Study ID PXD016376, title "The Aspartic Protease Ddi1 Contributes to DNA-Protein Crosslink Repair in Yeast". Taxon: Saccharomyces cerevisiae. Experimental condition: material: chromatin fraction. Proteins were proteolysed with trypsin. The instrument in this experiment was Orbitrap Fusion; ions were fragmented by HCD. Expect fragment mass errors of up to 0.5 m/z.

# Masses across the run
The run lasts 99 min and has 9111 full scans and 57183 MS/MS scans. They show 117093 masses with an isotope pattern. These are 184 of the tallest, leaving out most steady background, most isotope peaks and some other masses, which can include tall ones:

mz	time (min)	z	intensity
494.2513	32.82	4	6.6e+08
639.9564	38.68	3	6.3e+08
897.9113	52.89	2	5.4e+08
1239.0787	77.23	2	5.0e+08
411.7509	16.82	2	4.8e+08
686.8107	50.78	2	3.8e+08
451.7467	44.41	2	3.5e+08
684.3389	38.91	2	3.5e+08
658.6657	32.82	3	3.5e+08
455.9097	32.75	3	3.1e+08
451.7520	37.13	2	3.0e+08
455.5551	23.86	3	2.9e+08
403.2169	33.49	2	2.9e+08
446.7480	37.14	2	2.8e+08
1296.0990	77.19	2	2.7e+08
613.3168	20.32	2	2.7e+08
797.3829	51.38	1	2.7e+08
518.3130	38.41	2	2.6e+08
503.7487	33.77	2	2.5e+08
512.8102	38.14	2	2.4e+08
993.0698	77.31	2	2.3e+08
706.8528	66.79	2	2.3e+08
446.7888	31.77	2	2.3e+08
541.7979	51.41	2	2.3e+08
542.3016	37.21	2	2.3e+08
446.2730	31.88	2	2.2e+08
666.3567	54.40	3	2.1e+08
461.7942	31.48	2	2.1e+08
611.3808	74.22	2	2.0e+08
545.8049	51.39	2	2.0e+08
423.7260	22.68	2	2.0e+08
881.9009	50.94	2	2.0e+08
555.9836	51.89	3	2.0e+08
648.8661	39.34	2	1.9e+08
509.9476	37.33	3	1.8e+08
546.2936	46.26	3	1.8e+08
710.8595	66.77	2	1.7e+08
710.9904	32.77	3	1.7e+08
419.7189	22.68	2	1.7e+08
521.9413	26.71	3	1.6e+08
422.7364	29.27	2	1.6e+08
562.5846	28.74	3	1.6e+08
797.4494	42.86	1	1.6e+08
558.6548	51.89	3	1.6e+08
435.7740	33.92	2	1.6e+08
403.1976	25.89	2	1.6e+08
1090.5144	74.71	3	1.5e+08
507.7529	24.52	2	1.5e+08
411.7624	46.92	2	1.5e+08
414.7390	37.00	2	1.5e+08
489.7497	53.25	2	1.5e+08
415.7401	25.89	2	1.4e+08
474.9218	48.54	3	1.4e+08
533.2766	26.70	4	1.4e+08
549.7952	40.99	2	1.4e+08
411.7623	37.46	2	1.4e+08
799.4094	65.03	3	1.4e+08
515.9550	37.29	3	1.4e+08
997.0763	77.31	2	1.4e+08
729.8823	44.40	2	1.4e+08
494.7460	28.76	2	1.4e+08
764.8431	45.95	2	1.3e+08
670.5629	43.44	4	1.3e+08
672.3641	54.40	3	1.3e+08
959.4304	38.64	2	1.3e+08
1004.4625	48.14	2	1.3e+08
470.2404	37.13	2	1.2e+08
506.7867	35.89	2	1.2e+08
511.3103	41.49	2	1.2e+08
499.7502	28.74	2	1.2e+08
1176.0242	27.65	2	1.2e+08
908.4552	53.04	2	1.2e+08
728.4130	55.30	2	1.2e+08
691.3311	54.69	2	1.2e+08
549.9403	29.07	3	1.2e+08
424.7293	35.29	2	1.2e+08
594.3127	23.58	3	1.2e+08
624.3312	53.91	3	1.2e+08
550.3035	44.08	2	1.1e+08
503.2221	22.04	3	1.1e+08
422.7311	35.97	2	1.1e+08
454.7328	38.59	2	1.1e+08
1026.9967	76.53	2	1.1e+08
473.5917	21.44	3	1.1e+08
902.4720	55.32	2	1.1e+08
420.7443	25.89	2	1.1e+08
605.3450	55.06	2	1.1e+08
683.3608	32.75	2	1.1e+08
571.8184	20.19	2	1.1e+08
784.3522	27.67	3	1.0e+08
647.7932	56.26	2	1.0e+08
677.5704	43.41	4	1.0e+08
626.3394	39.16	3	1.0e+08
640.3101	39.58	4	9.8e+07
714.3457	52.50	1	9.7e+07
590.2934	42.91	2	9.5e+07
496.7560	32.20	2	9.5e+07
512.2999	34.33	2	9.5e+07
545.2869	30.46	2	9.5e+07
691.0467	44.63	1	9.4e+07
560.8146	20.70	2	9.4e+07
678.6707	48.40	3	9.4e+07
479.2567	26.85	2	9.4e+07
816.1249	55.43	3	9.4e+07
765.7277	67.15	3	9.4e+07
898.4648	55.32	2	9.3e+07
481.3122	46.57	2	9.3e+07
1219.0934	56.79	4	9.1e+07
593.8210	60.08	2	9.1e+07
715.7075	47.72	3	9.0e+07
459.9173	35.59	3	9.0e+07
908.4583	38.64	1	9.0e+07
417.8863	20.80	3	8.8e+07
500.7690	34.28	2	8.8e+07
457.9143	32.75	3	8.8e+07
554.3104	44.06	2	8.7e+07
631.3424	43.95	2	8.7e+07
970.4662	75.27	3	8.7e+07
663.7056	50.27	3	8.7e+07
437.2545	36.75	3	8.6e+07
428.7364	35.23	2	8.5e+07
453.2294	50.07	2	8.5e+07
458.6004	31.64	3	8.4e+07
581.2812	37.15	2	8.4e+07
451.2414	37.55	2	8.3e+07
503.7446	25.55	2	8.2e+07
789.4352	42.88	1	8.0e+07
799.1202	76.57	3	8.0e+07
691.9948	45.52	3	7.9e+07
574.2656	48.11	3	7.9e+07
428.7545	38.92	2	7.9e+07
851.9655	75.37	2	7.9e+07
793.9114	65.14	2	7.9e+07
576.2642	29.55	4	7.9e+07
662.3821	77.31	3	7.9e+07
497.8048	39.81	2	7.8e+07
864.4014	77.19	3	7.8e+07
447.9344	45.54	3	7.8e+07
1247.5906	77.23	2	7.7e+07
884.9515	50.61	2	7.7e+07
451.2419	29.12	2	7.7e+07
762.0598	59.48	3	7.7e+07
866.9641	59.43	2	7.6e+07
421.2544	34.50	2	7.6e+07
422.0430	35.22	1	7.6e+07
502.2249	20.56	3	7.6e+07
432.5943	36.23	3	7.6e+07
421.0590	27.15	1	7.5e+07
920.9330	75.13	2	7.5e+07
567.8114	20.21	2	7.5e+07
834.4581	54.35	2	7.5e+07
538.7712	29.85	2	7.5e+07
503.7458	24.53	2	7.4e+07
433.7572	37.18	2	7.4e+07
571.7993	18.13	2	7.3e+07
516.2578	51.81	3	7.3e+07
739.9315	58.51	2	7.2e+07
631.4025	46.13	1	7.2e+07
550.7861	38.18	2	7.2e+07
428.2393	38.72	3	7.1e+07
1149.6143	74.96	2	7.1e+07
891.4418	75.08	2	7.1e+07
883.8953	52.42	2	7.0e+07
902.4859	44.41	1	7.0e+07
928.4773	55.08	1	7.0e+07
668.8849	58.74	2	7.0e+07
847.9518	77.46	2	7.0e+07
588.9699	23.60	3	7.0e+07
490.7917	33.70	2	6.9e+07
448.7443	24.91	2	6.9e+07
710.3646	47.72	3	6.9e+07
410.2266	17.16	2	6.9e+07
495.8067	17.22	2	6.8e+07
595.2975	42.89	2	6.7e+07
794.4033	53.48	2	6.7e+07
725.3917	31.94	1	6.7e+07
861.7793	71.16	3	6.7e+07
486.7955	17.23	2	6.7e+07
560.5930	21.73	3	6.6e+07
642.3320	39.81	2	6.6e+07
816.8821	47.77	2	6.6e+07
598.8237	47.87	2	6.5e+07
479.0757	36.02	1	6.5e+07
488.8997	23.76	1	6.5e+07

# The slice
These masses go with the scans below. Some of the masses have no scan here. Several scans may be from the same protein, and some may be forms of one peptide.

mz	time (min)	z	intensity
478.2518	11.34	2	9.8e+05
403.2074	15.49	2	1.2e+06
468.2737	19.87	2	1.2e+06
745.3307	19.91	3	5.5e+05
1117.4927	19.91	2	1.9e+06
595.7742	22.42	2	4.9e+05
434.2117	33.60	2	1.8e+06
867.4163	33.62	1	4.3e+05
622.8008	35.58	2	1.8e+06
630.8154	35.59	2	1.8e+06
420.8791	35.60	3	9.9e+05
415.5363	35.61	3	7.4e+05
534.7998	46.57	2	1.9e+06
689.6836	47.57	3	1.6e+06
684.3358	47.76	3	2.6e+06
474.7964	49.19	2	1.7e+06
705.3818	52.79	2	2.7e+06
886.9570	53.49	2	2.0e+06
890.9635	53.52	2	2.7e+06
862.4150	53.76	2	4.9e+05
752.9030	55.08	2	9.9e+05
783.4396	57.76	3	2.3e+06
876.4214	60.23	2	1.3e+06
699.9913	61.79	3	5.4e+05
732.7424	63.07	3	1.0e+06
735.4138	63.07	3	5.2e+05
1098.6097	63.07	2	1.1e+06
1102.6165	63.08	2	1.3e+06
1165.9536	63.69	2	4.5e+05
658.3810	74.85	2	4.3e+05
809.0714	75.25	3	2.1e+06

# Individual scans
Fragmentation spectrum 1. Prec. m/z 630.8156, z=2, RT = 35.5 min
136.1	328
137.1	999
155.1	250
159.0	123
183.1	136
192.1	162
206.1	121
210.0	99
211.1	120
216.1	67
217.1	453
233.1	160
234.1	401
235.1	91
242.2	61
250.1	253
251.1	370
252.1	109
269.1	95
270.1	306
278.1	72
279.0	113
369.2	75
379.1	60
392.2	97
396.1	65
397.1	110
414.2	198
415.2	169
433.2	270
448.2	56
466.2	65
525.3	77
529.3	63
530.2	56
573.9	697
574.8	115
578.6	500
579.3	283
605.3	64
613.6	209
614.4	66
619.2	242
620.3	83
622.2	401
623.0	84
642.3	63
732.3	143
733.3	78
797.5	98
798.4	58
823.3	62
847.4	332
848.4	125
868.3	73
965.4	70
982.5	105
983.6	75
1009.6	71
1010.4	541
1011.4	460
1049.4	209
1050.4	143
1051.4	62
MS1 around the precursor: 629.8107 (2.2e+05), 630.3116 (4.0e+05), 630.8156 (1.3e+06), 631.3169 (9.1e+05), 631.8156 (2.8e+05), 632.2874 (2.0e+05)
Marked peaks:
mz,ion
155.1,y1
270.1,y2
433.2,y3
619.2,y4
732.3,y5
847.4,y6
1010.4,y7
573.9,y8++
251.1,b2
414.2,b3
529.3,b4
642.3,b5
137.1,y1-H2O
233.1,b2-H2O
234.1,b2-NH3
396.1,b3-H2O
397.1,b3-NH3
622.2,prec-H2O++
136.1,immonium Y
159.0,immonium W
620.3,y4 isotope
733.3,y5 isotope
848.4,y6 isotope
Best hit: NK(+8)YDIWYDK(+8)
Reliability: 99%

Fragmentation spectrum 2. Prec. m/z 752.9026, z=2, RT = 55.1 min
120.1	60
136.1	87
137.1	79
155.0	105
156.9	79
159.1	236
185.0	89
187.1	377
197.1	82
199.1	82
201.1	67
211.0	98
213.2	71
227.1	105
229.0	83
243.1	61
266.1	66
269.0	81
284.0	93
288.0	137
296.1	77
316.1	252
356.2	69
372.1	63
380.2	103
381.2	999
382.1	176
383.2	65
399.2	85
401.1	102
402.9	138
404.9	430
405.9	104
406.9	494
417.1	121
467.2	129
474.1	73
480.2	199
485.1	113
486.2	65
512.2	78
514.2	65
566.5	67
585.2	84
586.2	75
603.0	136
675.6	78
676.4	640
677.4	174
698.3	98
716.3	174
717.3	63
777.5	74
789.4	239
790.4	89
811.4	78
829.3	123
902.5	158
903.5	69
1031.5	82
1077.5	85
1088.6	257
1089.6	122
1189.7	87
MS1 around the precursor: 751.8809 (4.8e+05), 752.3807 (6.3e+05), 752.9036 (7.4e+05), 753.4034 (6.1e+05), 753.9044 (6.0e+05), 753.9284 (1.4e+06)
Marked peaks:
mz,ion
155.0,y1
284.0,y2
381.2,y3
480.2,y4
676.4,y6
789.4,y7
902.5,y8
1031.5,y9
1088.6,y10
1189.7,y11
187.1,b2
316.1,b3
417.1,b4
474.1,b5
716.3,b7
829.3,b8
266.1,y2-H2O
399.2,b4-H2O
585.2,b6-H2O
698.3,b7-H2O
811.4,b8-H2O
159.1,a2
288.0,a3
382.1,y3 isotope
677.4,y6 isotope
717.3,b7 isotope
790.4,y7 isotope
903.5,y8 isotope
1089.6,y10 isotope
Best hit: DAETGELLPVVPEK(+8)
Reliability: 99%

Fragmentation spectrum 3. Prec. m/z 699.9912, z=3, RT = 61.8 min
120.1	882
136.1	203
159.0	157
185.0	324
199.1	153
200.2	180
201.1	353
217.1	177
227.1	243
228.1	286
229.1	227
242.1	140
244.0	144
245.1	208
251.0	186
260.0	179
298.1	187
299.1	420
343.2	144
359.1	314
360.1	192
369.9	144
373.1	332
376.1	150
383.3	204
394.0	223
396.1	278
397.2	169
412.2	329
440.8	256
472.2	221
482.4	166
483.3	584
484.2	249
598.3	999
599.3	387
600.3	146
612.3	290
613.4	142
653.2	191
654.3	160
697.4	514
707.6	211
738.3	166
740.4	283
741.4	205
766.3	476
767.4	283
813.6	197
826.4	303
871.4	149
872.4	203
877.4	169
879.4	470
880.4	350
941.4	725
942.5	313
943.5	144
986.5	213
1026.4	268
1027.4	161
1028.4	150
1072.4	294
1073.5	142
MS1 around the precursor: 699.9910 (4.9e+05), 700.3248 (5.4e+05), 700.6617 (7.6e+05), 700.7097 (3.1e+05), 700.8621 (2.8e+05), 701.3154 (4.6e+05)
Marked peaks:
mz,ion
185.0,y1
242.1,y2
299.1,y3
412.2,y4
483.3,y5
598.3,y6
697.4,y7
826.4,y8
941.4,y9
1072.4,y10
396.1,b3
653.2,b5
766.3,b6
879.4,b7
1026.4,b8
738.3,a6
120.1,immonium F
484.2,y5 isotope
599.3,y6 isotope
767.4,b6 isotope
942.5,y9 isotope
1027.4,b8 isotope
1073.5,y10 isotope
Best hit: EHEPC(cam)IIFMDEVDAIGGR(+10)
Reliability: 99%

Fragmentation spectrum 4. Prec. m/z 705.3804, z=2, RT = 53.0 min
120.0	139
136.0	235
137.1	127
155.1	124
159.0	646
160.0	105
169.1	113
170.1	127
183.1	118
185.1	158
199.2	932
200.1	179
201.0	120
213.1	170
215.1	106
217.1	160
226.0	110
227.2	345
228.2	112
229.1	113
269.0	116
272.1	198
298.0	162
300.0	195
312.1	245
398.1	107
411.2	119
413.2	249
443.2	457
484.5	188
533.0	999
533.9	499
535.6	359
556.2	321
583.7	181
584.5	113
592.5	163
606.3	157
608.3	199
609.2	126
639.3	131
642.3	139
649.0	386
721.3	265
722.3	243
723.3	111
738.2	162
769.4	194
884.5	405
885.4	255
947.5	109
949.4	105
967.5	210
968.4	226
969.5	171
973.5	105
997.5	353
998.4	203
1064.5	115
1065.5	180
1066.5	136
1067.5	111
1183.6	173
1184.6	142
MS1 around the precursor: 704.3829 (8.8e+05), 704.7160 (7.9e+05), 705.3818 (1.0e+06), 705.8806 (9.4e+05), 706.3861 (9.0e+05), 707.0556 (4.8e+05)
Marked peaks:
mz,ion
155.1,y1
269.0,y2
398.1,y3
556.2,y5
769.4,y7
884.5,y8
997.5,y9
1183.6,y10
592.5,y10++
649.0,y11++
227.2,b2
413.2,b3
199.2,a2
159.0,immonium W
885.4,y8 isotope
998.4,y9 isotope
1184.6,y10 isotope
Best hit: IIWLDNVGTENK(+8)
Reliability: 99%

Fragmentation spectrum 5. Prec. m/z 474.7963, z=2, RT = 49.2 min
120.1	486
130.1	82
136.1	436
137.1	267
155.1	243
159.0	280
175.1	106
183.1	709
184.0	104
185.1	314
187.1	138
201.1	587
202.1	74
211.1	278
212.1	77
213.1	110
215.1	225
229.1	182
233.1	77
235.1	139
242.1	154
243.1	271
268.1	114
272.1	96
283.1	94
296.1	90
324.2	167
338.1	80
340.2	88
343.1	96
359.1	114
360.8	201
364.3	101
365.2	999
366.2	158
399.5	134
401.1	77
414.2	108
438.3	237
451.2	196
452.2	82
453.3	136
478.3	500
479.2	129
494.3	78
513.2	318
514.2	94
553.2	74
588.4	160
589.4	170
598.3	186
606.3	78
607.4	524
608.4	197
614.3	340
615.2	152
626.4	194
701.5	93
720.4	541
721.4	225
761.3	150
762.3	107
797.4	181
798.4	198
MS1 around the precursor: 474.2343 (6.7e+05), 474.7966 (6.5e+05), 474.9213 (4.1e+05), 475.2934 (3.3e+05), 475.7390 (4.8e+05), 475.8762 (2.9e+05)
Marked peaks:
mz,ion
155.1,y1
268.1,y2
365.2,y3
478.3,y4
607.4,y5
720.4,y6
360.8,y6++
229.1,b2
589.4,y5-H2O
211.1,b2-H2O
324.2,b3-H2O
453.3,b4-H2O
201.1,a2
366.2,y3 isotope
479.2,y4 isotope
608.4,y5 isotope
721.4,y6 isotope
Best hit: EVIELPLK(+8)
Reliability: 99%

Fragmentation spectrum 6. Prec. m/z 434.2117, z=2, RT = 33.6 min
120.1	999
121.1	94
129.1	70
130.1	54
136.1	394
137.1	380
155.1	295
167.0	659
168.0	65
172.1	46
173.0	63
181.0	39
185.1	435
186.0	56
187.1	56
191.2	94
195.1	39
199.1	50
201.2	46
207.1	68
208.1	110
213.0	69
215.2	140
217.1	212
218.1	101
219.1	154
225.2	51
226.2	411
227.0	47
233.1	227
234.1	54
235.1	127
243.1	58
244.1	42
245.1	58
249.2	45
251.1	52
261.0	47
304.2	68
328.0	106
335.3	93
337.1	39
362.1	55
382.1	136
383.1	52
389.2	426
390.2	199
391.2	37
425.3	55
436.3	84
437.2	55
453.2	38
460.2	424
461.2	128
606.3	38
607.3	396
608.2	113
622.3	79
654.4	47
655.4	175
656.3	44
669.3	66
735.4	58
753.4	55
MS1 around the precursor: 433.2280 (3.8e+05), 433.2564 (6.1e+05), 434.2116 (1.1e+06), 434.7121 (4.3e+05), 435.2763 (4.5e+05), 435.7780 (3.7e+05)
Marked peaks:
mz,ion
155.1,y1
226.2,y2
389.2,y3
460.2,y4
607.3,y5
304.2,y5++
261.0,b2
208.1,y2-H2O
243.1,b2-H2O
233.1,a2
120.1,immonium F
136.1,immonium Y
461.2,y4 isotope
608.2,y5 isotope
Best hit: EMFAYAK(+8)
Reliability: 99%

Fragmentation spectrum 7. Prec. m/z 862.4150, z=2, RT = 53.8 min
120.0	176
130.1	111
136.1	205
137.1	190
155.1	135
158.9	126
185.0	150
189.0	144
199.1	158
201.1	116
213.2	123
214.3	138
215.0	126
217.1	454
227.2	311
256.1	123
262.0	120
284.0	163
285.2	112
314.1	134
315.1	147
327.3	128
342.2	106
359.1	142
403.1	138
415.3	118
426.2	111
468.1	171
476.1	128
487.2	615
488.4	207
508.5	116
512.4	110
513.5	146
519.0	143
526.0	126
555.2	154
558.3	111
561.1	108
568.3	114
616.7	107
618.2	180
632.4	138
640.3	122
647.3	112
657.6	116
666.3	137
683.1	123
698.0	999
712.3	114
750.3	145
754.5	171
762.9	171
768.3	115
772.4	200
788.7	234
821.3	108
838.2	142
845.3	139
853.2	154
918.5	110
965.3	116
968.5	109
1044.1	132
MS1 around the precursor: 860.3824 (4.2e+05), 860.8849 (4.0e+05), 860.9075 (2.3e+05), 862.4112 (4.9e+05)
Marked peaks: no ion series assigned
Best hit: unknown

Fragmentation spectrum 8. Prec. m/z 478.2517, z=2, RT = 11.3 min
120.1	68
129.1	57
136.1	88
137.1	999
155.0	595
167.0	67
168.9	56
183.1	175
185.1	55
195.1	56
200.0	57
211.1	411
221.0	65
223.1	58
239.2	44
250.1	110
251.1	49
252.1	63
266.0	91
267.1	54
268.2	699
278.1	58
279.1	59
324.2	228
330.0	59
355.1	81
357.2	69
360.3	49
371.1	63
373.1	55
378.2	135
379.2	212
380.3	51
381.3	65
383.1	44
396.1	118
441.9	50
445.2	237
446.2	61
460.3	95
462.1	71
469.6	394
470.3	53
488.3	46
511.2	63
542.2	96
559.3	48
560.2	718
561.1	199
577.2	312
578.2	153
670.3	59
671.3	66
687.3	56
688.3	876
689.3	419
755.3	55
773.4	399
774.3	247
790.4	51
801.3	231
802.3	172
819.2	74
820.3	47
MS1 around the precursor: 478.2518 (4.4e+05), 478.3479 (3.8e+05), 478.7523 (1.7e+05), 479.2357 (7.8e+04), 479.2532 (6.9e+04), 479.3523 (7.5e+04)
Marked peaks:
mz,ion
155.0,y1
268.2,y2
396.1,y3
511.2,y4
445.2,b3
560.2,b4
688.3,b5
801.3,b6
137.1,y1-H2O
250.1,y2-H2O
378.2,y3-H2O
379.2,y3-NH3
542.2,b4-H2O
670.3,b5-H2O
671.3,b5-NH3
469.6,prec-H2O++
136.1,immonium Y
380.3,y3-NH3 isotope
446.2,b3 isotope
561.1,b4 isotope
689.3,b5 isotope
Best hit: R(+10)YDDQLK(+8)
Reliability: 99%

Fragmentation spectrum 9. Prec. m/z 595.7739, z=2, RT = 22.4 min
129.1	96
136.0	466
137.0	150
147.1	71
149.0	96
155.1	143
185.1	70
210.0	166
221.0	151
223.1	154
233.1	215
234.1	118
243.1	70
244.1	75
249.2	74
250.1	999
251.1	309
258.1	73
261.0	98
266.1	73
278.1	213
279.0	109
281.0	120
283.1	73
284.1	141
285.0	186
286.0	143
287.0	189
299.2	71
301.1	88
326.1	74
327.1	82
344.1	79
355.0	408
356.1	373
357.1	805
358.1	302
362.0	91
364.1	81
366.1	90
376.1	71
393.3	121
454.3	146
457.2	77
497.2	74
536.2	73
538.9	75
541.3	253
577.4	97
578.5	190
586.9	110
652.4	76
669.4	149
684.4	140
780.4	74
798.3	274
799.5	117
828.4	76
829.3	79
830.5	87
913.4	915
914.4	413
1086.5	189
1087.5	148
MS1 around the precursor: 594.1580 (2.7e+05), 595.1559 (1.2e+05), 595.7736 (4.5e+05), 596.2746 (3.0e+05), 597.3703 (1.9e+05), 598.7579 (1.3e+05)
Marked peaks:
mz,ion
155.1,y1
284.1,y2
454.3,y4
541.3,y5
669.4,y6
798.3,y7
913.4,y8
457.2,y8++
538.9,y9++
278.1,b2
393.3,b3
266.1,y2-H2O
652.4,y6-NH3
326.1,y6-H2O++
780.4,y7-H2O
261.0,b2-NH3
376.1,b3-NH3
250.1,a2
586.9,prec-H2O++
136.0,immonium Y
914.4,y8 isotope
Best hit: NYDEQSGLEK(+8)
Reliability: 99%

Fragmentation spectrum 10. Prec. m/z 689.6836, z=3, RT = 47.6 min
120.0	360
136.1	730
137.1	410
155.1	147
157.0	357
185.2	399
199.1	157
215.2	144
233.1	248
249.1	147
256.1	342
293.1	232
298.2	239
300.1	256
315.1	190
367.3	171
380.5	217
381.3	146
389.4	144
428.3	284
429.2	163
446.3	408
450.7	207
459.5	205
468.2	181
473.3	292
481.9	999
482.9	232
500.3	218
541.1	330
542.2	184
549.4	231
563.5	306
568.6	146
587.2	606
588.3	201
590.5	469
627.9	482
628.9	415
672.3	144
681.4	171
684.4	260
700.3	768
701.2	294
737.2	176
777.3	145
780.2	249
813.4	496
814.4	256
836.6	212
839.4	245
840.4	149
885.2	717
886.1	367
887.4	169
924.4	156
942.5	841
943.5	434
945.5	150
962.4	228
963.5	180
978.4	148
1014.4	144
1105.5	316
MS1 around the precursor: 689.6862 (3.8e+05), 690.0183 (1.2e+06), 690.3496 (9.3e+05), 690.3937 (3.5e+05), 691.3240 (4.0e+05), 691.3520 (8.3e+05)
Marked peaks:
mz,ion
155.1,y1
256.1,y2
500.3,y4
587.2,y5
700.3,y6
813.4,y7
942.5,y8
1105.5,y9
777.3,b6
389.4,b6++
446.3,b7++
962.4,b8
481.9,b8++
563.5,b9++
627.9,b10++
684.4,b11++
924.4,y8-H2O
945.5,b8-NH3
120.0,immonium F
136.1,immonium Y
588.3,y5 isotope
701.2,y6 isotope
814.4,y7 isotope
943.5,y8 isotope
963.5,b8 isotope
Best hit: K(+8)FHDLQNAYEILSDETK(+8)
Reliability: 99%

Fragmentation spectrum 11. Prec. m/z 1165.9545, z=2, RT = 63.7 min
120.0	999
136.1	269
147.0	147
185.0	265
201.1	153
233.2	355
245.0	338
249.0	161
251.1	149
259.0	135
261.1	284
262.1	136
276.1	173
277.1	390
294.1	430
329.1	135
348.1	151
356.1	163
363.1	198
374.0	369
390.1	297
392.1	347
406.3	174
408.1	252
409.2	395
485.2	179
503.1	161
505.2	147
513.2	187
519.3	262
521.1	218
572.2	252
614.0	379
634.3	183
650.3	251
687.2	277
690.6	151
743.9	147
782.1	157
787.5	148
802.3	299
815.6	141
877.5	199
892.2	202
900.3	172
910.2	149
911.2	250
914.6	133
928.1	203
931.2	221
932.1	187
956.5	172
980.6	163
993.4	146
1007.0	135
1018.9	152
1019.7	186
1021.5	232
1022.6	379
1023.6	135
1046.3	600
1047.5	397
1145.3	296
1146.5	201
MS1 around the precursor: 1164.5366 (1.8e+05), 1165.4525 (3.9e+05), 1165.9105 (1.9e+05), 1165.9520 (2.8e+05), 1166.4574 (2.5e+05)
Marked peaks:
mz,ion
147.0,y1
294.1,y2
409.2,y3
572.2,y4
687.2,y5
802.3,y6
931.2,y7
1046.3,y8
1145.3,y9
261.1,b2
408.1,b3
910.2,b7
276.1,y2-H2O
277.1,y2-NH3
392.1,y3-NH3
390.1,b3-H2O
892.2,b7-H2O
233.2,a2
120.0,immonium F
136.1,immonium Y
1146.5,y9 isotope
Best hit: EMFEDEEFQVDEDDYDFK as its M+1 isotope
Reliability: 99%

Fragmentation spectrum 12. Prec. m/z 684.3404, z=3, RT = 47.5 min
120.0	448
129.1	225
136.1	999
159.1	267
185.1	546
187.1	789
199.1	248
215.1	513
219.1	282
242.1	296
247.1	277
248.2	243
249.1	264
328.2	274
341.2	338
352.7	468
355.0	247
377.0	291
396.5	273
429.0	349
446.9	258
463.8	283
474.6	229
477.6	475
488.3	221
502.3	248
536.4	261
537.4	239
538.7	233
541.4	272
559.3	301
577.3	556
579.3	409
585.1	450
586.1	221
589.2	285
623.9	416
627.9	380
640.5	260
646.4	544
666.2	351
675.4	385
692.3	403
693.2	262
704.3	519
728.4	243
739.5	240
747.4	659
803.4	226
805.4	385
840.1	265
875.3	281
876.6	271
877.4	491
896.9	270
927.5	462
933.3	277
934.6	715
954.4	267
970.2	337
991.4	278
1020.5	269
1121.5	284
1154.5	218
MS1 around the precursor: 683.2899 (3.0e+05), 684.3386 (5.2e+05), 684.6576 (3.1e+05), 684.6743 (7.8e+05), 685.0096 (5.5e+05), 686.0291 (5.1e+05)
Marked peaks:
mz,ion
579.3,y5
692.3,y6
805.4,y7
934.6,y8
585.1,y10++
954.4,b8
477.6,b8++
623.9,b10++
129.1,y1-H2O
559.3,b9++ or b14+++
120.0,immonium F
136.1,immonium Y
Best hit: KFHDLQNAYEILSDETK
Reliability: 99%

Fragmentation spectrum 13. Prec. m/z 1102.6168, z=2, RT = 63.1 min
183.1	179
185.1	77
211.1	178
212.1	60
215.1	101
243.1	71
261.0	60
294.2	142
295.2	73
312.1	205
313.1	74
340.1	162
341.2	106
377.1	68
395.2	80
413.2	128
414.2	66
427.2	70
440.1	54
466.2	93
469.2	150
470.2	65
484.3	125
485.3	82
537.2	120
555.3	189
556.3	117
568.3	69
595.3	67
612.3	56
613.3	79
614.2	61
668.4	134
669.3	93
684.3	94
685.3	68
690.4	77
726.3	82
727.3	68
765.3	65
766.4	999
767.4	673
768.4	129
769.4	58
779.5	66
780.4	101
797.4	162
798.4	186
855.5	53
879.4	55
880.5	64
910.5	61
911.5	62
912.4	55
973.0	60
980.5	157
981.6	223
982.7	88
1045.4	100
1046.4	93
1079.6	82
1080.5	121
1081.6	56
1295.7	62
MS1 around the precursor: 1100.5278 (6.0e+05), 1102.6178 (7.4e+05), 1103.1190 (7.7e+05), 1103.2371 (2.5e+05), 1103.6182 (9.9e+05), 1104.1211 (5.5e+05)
Marked peaks:
mz,ion
469.2,y4
568.3,y5
669.3,y6
766.4,y7
879.4,y8
980.5,y9
1079.6,y10
981.6,y20++
243.1,b2
726.3,b7
797.4,b8
910.5,b9
537.2,b5-NH3
779.5,b8-H2O
780.4,b8-NH3
215.1,a2
312.1,a3
340.1,y3 or b3
470.2,y4 isotope
Best hit: EIPITTAALGGTVTIPTVEGQK(+8)
Reliability: 99%

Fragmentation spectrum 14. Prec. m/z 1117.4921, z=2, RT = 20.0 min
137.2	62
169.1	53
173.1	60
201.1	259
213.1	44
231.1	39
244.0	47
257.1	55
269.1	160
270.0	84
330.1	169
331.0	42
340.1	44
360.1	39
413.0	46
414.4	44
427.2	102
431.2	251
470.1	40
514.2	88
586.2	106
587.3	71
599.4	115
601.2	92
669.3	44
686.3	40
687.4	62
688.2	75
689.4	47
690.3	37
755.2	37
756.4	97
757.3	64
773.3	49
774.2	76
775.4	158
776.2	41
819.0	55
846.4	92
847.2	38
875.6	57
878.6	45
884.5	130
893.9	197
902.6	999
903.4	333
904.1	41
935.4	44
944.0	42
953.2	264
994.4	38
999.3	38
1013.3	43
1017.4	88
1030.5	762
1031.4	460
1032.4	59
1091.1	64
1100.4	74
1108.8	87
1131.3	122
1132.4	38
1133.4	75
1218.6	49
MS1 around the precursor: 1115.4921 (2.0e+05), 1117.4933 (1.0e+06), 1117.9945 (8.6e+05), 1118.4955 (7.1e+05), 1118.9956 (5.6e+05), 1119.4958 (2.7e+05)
Marked peaks:
mz,ion
269.1,y2
340.1,y3
427.2,y4
514.2,y5
601.2,y6
688.2,y7
775.4,y8
846.4,y9
1030.5,y11
1218.6,y13
902.6,y19++
953.2,y20++
1017.4,y21++
201.1,b2
330.1,b3
431.2,b4
599.4,b6
686.3,b7
773.3,b8
137.2,y1-H2O
1013.3,y11-NH3
669.3,b7-NH3
999.3,b10-NH3
173.1,a2
776.2,y8 isotope
847.2,y9 isotope
1031.4,y11 isotope
Best hit: AEETPASSNESTPSASSSSSANK(+8)
Reliability: 99%

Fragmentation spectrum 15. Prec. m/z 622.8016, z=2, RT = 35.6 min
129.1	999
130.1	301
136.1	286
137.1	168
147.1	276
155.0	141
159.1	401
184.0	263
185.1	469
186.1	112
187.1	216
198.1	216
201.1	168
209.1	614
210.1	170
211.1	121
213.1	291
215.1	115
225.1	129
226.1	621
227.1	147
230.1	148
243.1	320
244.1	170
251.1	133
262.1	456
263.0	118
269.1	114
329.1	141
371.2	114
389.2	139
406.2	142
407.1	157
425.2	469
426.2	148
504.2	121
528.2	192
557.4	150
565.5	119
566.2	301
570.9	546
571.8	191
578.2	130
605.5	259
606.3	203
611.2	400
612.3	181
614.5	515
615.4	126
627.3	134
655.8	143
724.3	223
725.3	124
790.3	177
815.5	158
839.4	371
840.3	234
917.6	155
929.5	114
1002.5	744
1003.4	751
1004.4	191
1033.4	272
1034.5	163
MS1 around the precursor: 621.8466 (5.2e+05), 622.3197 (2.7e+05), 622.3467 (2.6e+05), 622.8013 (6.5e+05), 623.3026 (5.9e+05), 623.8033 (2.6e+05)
Marked peaks:
mz,ion
147.1,y1
262.1,y2
425.2,y3
611.2,y4
724.3,y5
839.4,y6
1002.5,y7
566.2,y8++
243.1,b2
406.2,b3
129.1,y1-H2O
225.1,b2-H2O
226.1,b2-NH3
389.2,b3-NH3
504.2,b4-NH3
215.1,a2
136.1,immonium Y
159.1,immonium W
426.2,y3 isotope
612.3,y4 isotope
725.3,y5 isotope
840.3,y6 isotope
Best hit: NKYDIWYDK
Reliability: 99%

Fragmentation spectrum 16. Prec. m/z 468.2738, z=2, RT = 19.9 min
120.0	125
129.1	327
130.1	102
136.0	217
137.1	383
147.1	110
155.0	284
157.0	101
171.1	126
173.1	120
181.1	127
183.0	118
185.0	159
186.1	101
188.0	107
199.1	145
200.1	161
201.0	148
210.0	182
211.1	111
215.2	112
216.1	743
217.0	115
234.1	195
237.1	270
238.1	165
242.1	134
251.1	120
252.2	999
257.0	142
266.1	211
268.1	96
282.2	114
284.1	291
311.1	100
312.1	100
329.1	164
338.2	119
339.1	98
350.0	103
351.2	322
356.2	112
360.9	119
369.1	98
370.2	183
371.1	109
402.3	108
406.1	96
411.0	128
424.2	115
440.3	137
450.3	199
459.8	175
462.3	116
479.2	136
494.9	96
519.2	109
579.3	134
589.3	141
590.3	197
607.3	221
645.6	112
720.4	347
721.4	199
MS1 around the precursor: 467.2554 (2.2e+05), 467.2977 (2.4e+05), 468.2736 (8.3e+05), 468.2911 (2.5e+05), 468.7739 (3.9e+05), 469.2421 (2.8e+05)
Marked peaks:
mz,ion
155.0,y1
252.2,y2
351.2,y3
479.2,y4
607.3,y5
720.4,y6
216.1,b2
329.1,b3
137.1,y1-H2O
234.1,y2-H2O
590.3,y5-NH3
199.1,b2-NH3
311.1,b3-H2O
188.0,a2
721.4,y6 isotope
Best hit: TNIQQVPK(+8)
Reliability: 99%

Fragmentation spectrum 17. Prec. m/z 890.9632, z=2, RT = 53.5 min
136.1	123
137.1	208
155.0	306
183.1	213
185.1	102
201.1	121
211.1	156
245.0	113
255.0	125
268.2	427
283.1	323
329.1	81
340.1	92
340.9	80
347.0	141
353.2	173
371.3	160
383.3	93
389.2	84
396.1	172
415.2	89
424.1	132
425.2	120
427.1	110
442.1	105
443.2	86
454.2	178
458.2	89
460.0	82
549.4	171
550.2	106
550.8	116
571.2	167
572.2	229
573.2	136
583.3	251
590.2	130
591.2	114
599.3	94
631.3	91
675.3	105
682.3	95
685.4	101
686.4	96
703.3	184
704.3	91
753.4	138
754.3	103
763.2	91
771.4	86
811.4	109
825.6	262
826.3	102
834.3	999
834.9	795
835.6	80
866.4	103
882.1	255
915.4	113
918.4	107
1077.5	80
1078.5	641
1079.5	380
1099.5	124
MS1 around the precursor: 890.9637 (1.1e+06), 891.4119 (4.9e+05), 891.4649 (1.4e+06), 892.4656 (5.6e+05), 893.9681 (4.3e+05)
Marked peaks:
mz,ion
155.0,y1
268.2,y2
383.3,y3
454.2,y4
583.3,y5
682.3,y6
753.4,y7
866.4,y8
1078.5,y10
834.3,y16++
211.1,b2
396.1,b4
703.3,b7
915.4,b9
1099.5,b11
137.1,y1-H2O
183.1,a2
675.3,a7
882.1,prec-H2O++
136.1,immonium Y
704.3,b7 isotope
1079.5,y10 isotope
Best hit: IPGQGSYPDIAVEADLK(+8)
Reliability: 99%

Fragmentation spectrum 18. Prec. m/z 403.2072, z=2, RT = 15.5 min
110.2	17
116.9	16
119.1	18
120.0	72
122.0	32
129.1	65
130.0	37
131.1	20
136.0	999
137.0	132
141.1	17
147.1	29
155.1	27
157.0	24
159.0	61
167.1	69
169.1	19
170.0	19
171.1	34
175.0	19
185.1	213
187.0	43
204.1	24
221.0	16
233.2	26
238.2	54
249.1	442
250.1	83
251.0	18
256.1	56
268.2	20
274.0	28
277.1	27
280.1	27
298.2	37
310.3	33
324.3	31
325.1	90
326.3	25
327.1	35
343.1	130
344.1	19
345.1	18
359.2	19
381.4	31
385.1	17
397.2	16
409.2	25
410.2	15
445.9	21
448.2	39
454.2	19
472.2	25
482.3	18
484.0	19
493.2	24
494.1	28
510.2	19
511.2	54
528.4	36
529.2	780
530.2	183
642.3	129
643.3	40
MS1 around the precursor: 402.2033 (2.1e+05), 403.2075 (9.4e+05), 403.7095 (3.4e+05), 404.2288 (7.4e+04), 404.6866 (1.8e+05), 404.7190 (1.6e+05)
Marked peaks:
mz,ion
185.1,y1
256.1,y2
343.1,y3
472.2,y4
529.2,y5
642.3,y6
277.1,b2
167.1,y1-H2O
238.2,y2-H2O
325.1,y3-H2O
511.2,y5-H2O
249.1,a2
530.2,y5 isotope
643.3,y6 isotope
Best hit: YIGESAR(+10)
Reliability: 99%

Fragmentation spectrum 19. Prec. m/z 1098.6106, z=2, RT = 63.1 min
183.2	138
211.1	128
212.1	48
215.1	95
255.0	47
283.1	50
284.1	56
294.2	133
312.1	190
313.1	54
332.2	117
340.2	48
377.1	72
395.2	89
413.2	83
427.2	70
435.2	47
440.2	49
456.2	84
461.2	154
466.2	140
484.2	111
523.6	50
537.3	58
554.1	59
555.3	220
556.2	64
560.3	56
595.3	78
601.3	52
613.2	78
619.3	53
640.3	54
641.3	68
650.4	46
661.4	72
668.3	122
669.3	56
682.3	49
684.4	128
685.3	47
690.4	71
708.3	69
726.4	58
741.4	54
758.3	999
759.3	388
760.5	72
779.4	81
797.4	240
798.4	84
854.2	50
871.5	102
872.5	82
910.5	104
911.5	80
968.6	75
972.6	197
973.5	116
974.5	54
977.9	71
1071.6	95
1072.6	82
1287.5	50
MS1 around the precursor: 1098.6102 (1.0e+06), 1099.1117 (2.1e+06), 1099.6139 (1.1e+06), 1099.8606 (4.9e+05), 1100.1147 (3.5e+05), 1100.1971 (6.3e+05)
Compared with scan 13, the neutral mass is about 8.01 Da lighter. The peaks in common include scan 13's b7, b8 and b9. Moved by the same mass: that scan's y4 to 461.2, y5 to 560.3, y6 to 661.4, y7 to 758.3, y8 to 871.5.
Marked peaks:
mz,ion
332.2,y3
461.2,y4
560.3,y5
661.4,y6
758.3,y7
871.5,y8
972.6,y9
1071.6,y10
340.2,b3
554.1,b5
726.4,b7
797.4,b8
910.5,b9
741.4,y7-NH3
435.2,b4-H2O
537.3,b5-NH3
708.3,b7-H2O
779.4,b8-H2O
215.1,a2
312.1,a3
759.3,y7 isotope
798.4,b8 isotope
973.5,y9 isotope
1072.6,y10 isotope
Best hit: EIPITTAALGGTVTIPTVEGQK
Reliability: 99%

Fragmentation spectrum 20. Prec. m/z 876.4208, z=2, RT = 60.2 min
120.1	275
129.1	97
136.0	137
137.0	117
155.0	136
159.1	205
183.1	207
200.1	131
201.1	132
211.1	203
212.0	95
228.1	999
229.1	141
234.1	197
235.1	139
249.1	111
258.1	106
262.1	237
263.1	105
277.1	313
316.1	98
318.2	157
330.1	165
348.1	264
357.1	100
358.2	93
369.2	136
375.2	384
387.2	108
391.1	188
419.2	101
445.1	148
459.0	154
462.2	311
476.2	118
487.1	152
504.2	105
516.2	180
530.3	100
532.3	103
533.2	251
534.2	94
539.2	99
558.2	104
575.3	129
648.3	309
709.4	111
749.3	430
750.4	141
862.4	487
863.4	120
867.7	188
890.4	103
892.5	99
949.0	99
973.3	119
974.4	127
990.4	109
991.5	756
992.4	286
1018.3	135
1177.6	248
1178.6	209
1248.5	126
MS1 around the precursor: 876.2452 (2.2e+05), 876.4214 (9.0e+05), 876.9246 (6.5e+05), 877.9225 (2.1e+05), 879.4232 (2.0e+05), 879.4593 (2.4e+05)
Marked peaks:
mz,ion
155.0,y1
318.2,y2
419.2,y3
533.2,y4
648.3,y5
749.3,y6
862.4,y7
991.5,y8
1177.6,y9
1248.5,y10
228.1,b2
375.2,b3
504.2,b4
575.3,b5
890.4,b7
211.1,b2-NH3
357.1,b3-H2O
487.1,b4-NH3
558.2,b5-NH3
200.1,a2
476.2,a4
867.7,prec-H2O++
120.1,immonium F
136.0,immonium Y
159.1,immonium W
534.2,y4 isotope
750.4,y6 isotope
863.4,y7 isotope
992.4,y8 isotope
1178.6,y9 isotope
Best hit: INFEAWELTDNTYK(+8)
Reliability: 99%

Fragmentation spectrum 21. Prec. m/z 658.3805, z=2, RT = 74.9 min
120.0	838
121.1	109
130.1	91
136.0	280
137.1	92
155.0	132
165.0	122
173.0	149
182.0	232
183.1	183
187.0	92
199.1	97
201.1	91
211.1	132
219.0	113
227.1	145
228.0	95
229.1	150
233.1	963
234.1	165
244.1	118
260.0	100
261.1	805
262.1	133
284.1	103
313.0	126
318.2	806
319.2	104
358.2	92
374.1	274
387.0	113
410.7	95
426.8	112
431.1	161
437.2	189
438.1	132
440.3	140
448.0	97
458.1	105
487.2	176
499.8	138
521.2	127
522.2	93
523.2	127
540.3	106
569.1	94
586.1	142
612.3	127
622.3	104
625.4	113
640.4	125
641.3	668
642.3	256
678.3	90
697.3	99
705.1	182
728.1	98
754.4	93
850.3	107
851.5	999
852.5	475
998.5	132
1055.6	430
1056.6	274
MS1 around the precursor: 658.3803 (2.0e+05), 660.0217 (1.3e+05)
Marked peaks:
mz,ion
155.0,y1
284.1,y2
431.1,y3
641.3,y5
851.5,y7
998.5,y8
499.8,y8++
1055.6,y9
261.1,b2
318.2,b3
233.1,a2
437.2,a4
754.4,y6 or b7-H2O
642.3,y5 isotope
852.5,y7 isotope
1056.6,y9 isotope
Best hit: FLGFPLPIFEK(+8)
Reliability: 99%

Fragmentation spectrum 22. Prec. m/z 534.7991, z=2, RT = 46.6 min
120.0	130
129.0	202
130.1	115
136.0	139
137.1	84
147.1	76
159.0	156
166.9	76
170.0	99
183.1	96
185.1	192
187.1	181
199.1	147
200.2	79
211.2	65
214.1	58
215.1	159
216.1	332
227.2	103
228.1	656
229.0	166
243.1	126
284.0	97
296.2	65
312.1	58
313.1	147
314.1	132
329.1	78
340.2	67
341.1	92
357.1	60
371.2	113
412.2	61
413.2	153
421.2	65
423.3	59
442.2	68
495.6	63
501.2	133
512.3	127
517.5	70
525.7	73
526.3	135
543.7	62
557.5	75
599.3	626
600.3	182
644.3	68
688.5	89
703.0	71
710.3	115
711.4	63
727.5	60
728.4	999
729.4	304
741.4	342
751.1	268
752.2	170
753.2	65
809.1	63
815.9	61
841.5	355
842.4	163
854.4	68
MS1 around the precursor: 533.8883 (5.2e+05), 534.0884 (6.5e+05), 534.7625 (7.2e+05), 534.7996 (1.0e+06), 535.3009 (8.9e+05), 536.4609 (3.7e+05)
Marked peaks:
mz,ion
147.1,y1
728.4,y7
185.1,b2
341.1,b3
129.0,y1-H2O
710.3,y7-H2O
313.1,a3
729.4,y7 isotope
Best hit: ALRKGGHDSK
Reliability: 98%

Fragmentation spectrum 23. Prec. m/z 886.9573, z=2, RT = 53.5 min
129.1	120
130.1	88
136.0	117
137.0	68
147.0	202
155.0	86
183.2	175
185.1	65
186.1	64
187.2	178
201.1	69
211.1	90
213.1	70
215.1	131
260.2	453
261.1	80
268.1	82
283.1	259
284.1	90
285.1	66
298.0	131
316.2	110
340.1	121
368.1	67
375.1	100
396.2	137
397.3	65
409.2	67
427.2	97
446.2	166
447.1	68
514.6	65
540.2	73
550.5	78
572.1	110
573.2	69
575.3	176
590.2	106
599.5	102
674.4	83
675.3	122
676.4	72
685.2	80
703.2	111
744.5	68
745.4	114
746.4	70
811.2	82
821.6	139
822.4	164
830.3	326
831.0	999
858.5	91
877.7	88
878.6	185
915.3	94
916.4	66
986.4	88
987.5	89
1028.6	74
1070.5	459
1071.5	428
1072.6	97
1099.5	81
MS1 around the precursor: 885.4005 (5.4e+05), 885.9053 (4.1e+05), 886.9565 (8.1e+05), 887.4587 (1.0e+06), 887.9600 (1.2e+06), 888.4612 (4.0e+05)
Relative to scan 17, the neutral mass is about 8.01 Da lighter. Recurring here: scan 17's b2, b4, b7, b9 and b11. Moved by the same mass: that scan's y1 to 147.0, y2 to 260.2, y3 to 375.1, y4 to 446.2, y5 to 575.3.
Marked peaks:
mz,ion
147.0,y1
260.2,y2
375.1,y3
446.2,y4
575.3,y5
674.4,y6
745.4,y7
858.5,y8
1070.5,y10
830.3,y16++
211.1,b2
268.1,b3
396.2,b4
540.2,b6
703.2,b7
915.3,b9
1028.6,b10
1099.5,b11
129.1,y1-H2O
744.5,y14-H2O++
183.2,a2
368.1,a4
675.3,a7
136.0,immonium Y
447.1,y4 isotope
746.4,y7 isotope
916.4,b9 isotope
Best hit: IPGQGSYPDIAVEADLK
Reliability: 99%

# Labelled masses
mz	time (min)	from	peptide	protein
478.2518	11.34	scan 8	R(+10)YDDQLK(+8)	RPT4
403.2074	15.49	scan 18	YIGESAR(+10)	RPT4
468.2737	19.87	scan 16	TNIQQVPK(+8)	TPO4
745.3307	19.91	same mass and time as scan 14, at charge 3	AEETPASSNESTPSASSSSSANK(+8)	SRP40
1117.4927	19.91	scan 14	AEETPASSNESTPSASSSSSANK(+8)	SRP40
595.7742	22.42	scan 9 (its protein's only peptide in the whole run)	NYDEQSGLEK(+8)	SCO2 (rests on one peptide)
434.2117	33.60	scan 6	EMFAYAK(+8)	RPT4
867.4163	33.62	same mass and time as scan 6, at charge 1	EMFAYAK(+8)	RPT4
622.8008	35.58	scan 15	NKYDIWYDK	MDJ1
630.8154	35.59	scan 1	NK(+8)YDIWYDK(+8)	MDJ1
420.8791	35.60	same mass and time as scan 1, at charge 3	NK(+8)YDIWYDK(+8)	MDJ1
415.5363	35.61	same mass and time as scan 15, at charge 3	NKYDIWYDK	MDJ1
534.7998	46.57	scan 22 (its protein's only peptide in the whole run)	ALRKGGHDSK	CDC16 (rests on one peptide)
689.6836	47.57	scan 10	K(+8)FHDLQNAYEILSDETK(+8)	MDJ1
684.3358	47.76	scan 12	KFHDLQNAYEILSDETK	MDJ1
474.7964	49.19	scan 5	EVIELPLK(+8)	RPT4
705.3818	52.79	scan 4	IIWLDNVGTENK(+8)	ENP2
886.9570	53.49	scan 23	IPGQGSYPDIAVEADLK	MDJ1
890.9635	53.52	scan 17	IPGQGSYPDIAVEADLK(+8)	MDJ1
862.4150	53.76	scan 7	no label	-
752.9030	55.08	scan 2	DAETGELLPVVPEK(+8)	TPO4
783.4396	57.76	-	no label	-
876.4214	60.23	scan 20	INFEAWELTDNTYK(+8)	SRP40
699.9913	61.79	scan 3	EHEPC(cam)IIFMDEVDAIGGR(+10)	RPT4
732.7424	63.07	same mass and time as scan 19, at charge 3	EIPITTAALGGTVTIPTVEGQK	MDJ1
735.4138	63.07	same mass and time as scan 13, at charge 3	EIPITTAALGGTVTIPTVEGQK(+8)	MDJ1
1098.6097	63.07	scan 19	EIPITTAALGGTVTIPTVEGQK	MDJ1
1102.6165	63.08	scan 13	EIPITTAALGGTVTIPTVEGQK(+8)	MDJ1
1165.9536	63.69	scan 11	EMFEDEEFQVDEDDYDFK as its M+1 isotope	ENP2
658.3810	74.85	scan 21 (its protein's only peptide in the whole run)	FLGFPLPIFEK(+8)	AVL9 (rests on one peptide)
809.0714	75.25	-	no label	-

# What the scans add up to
- Scans 1, 10, 12, 13, 15, 17, 19 and 23: 4 peptides of DnaJ homolog 1, mitochondrial (MDJ1, P35191). These scans cover residues 101-117, 317-333 and 359-389 of its 511 residues.
- Scans 2 and 16: 2 peptides of Polyamine transporter 4 (TPO4, Q12256). These scans cover residues 16-23 and 410-423 of its 659 residues.
- Scans 3, 5, 6, 8 and 18: 5 peptides of 26S proteasome subunit RPT4 (RPT4, P53549). These scans cover residues 69-75, 195-202, 255-261 and 265-289 of its 437 residues.
- Scans 4 and 11: 2 peptides of Ribosome biogenesis protein ENP2 (ENP2, P48234). These scans cover residues 277-288 and 484-501 of its 707 residues.
- Scans 14 and 20: 2 peptides of Suppressor protein SRP40 (SRP40, P32583). These scans cover residues 295-317 and 343-356 of its 406 residues.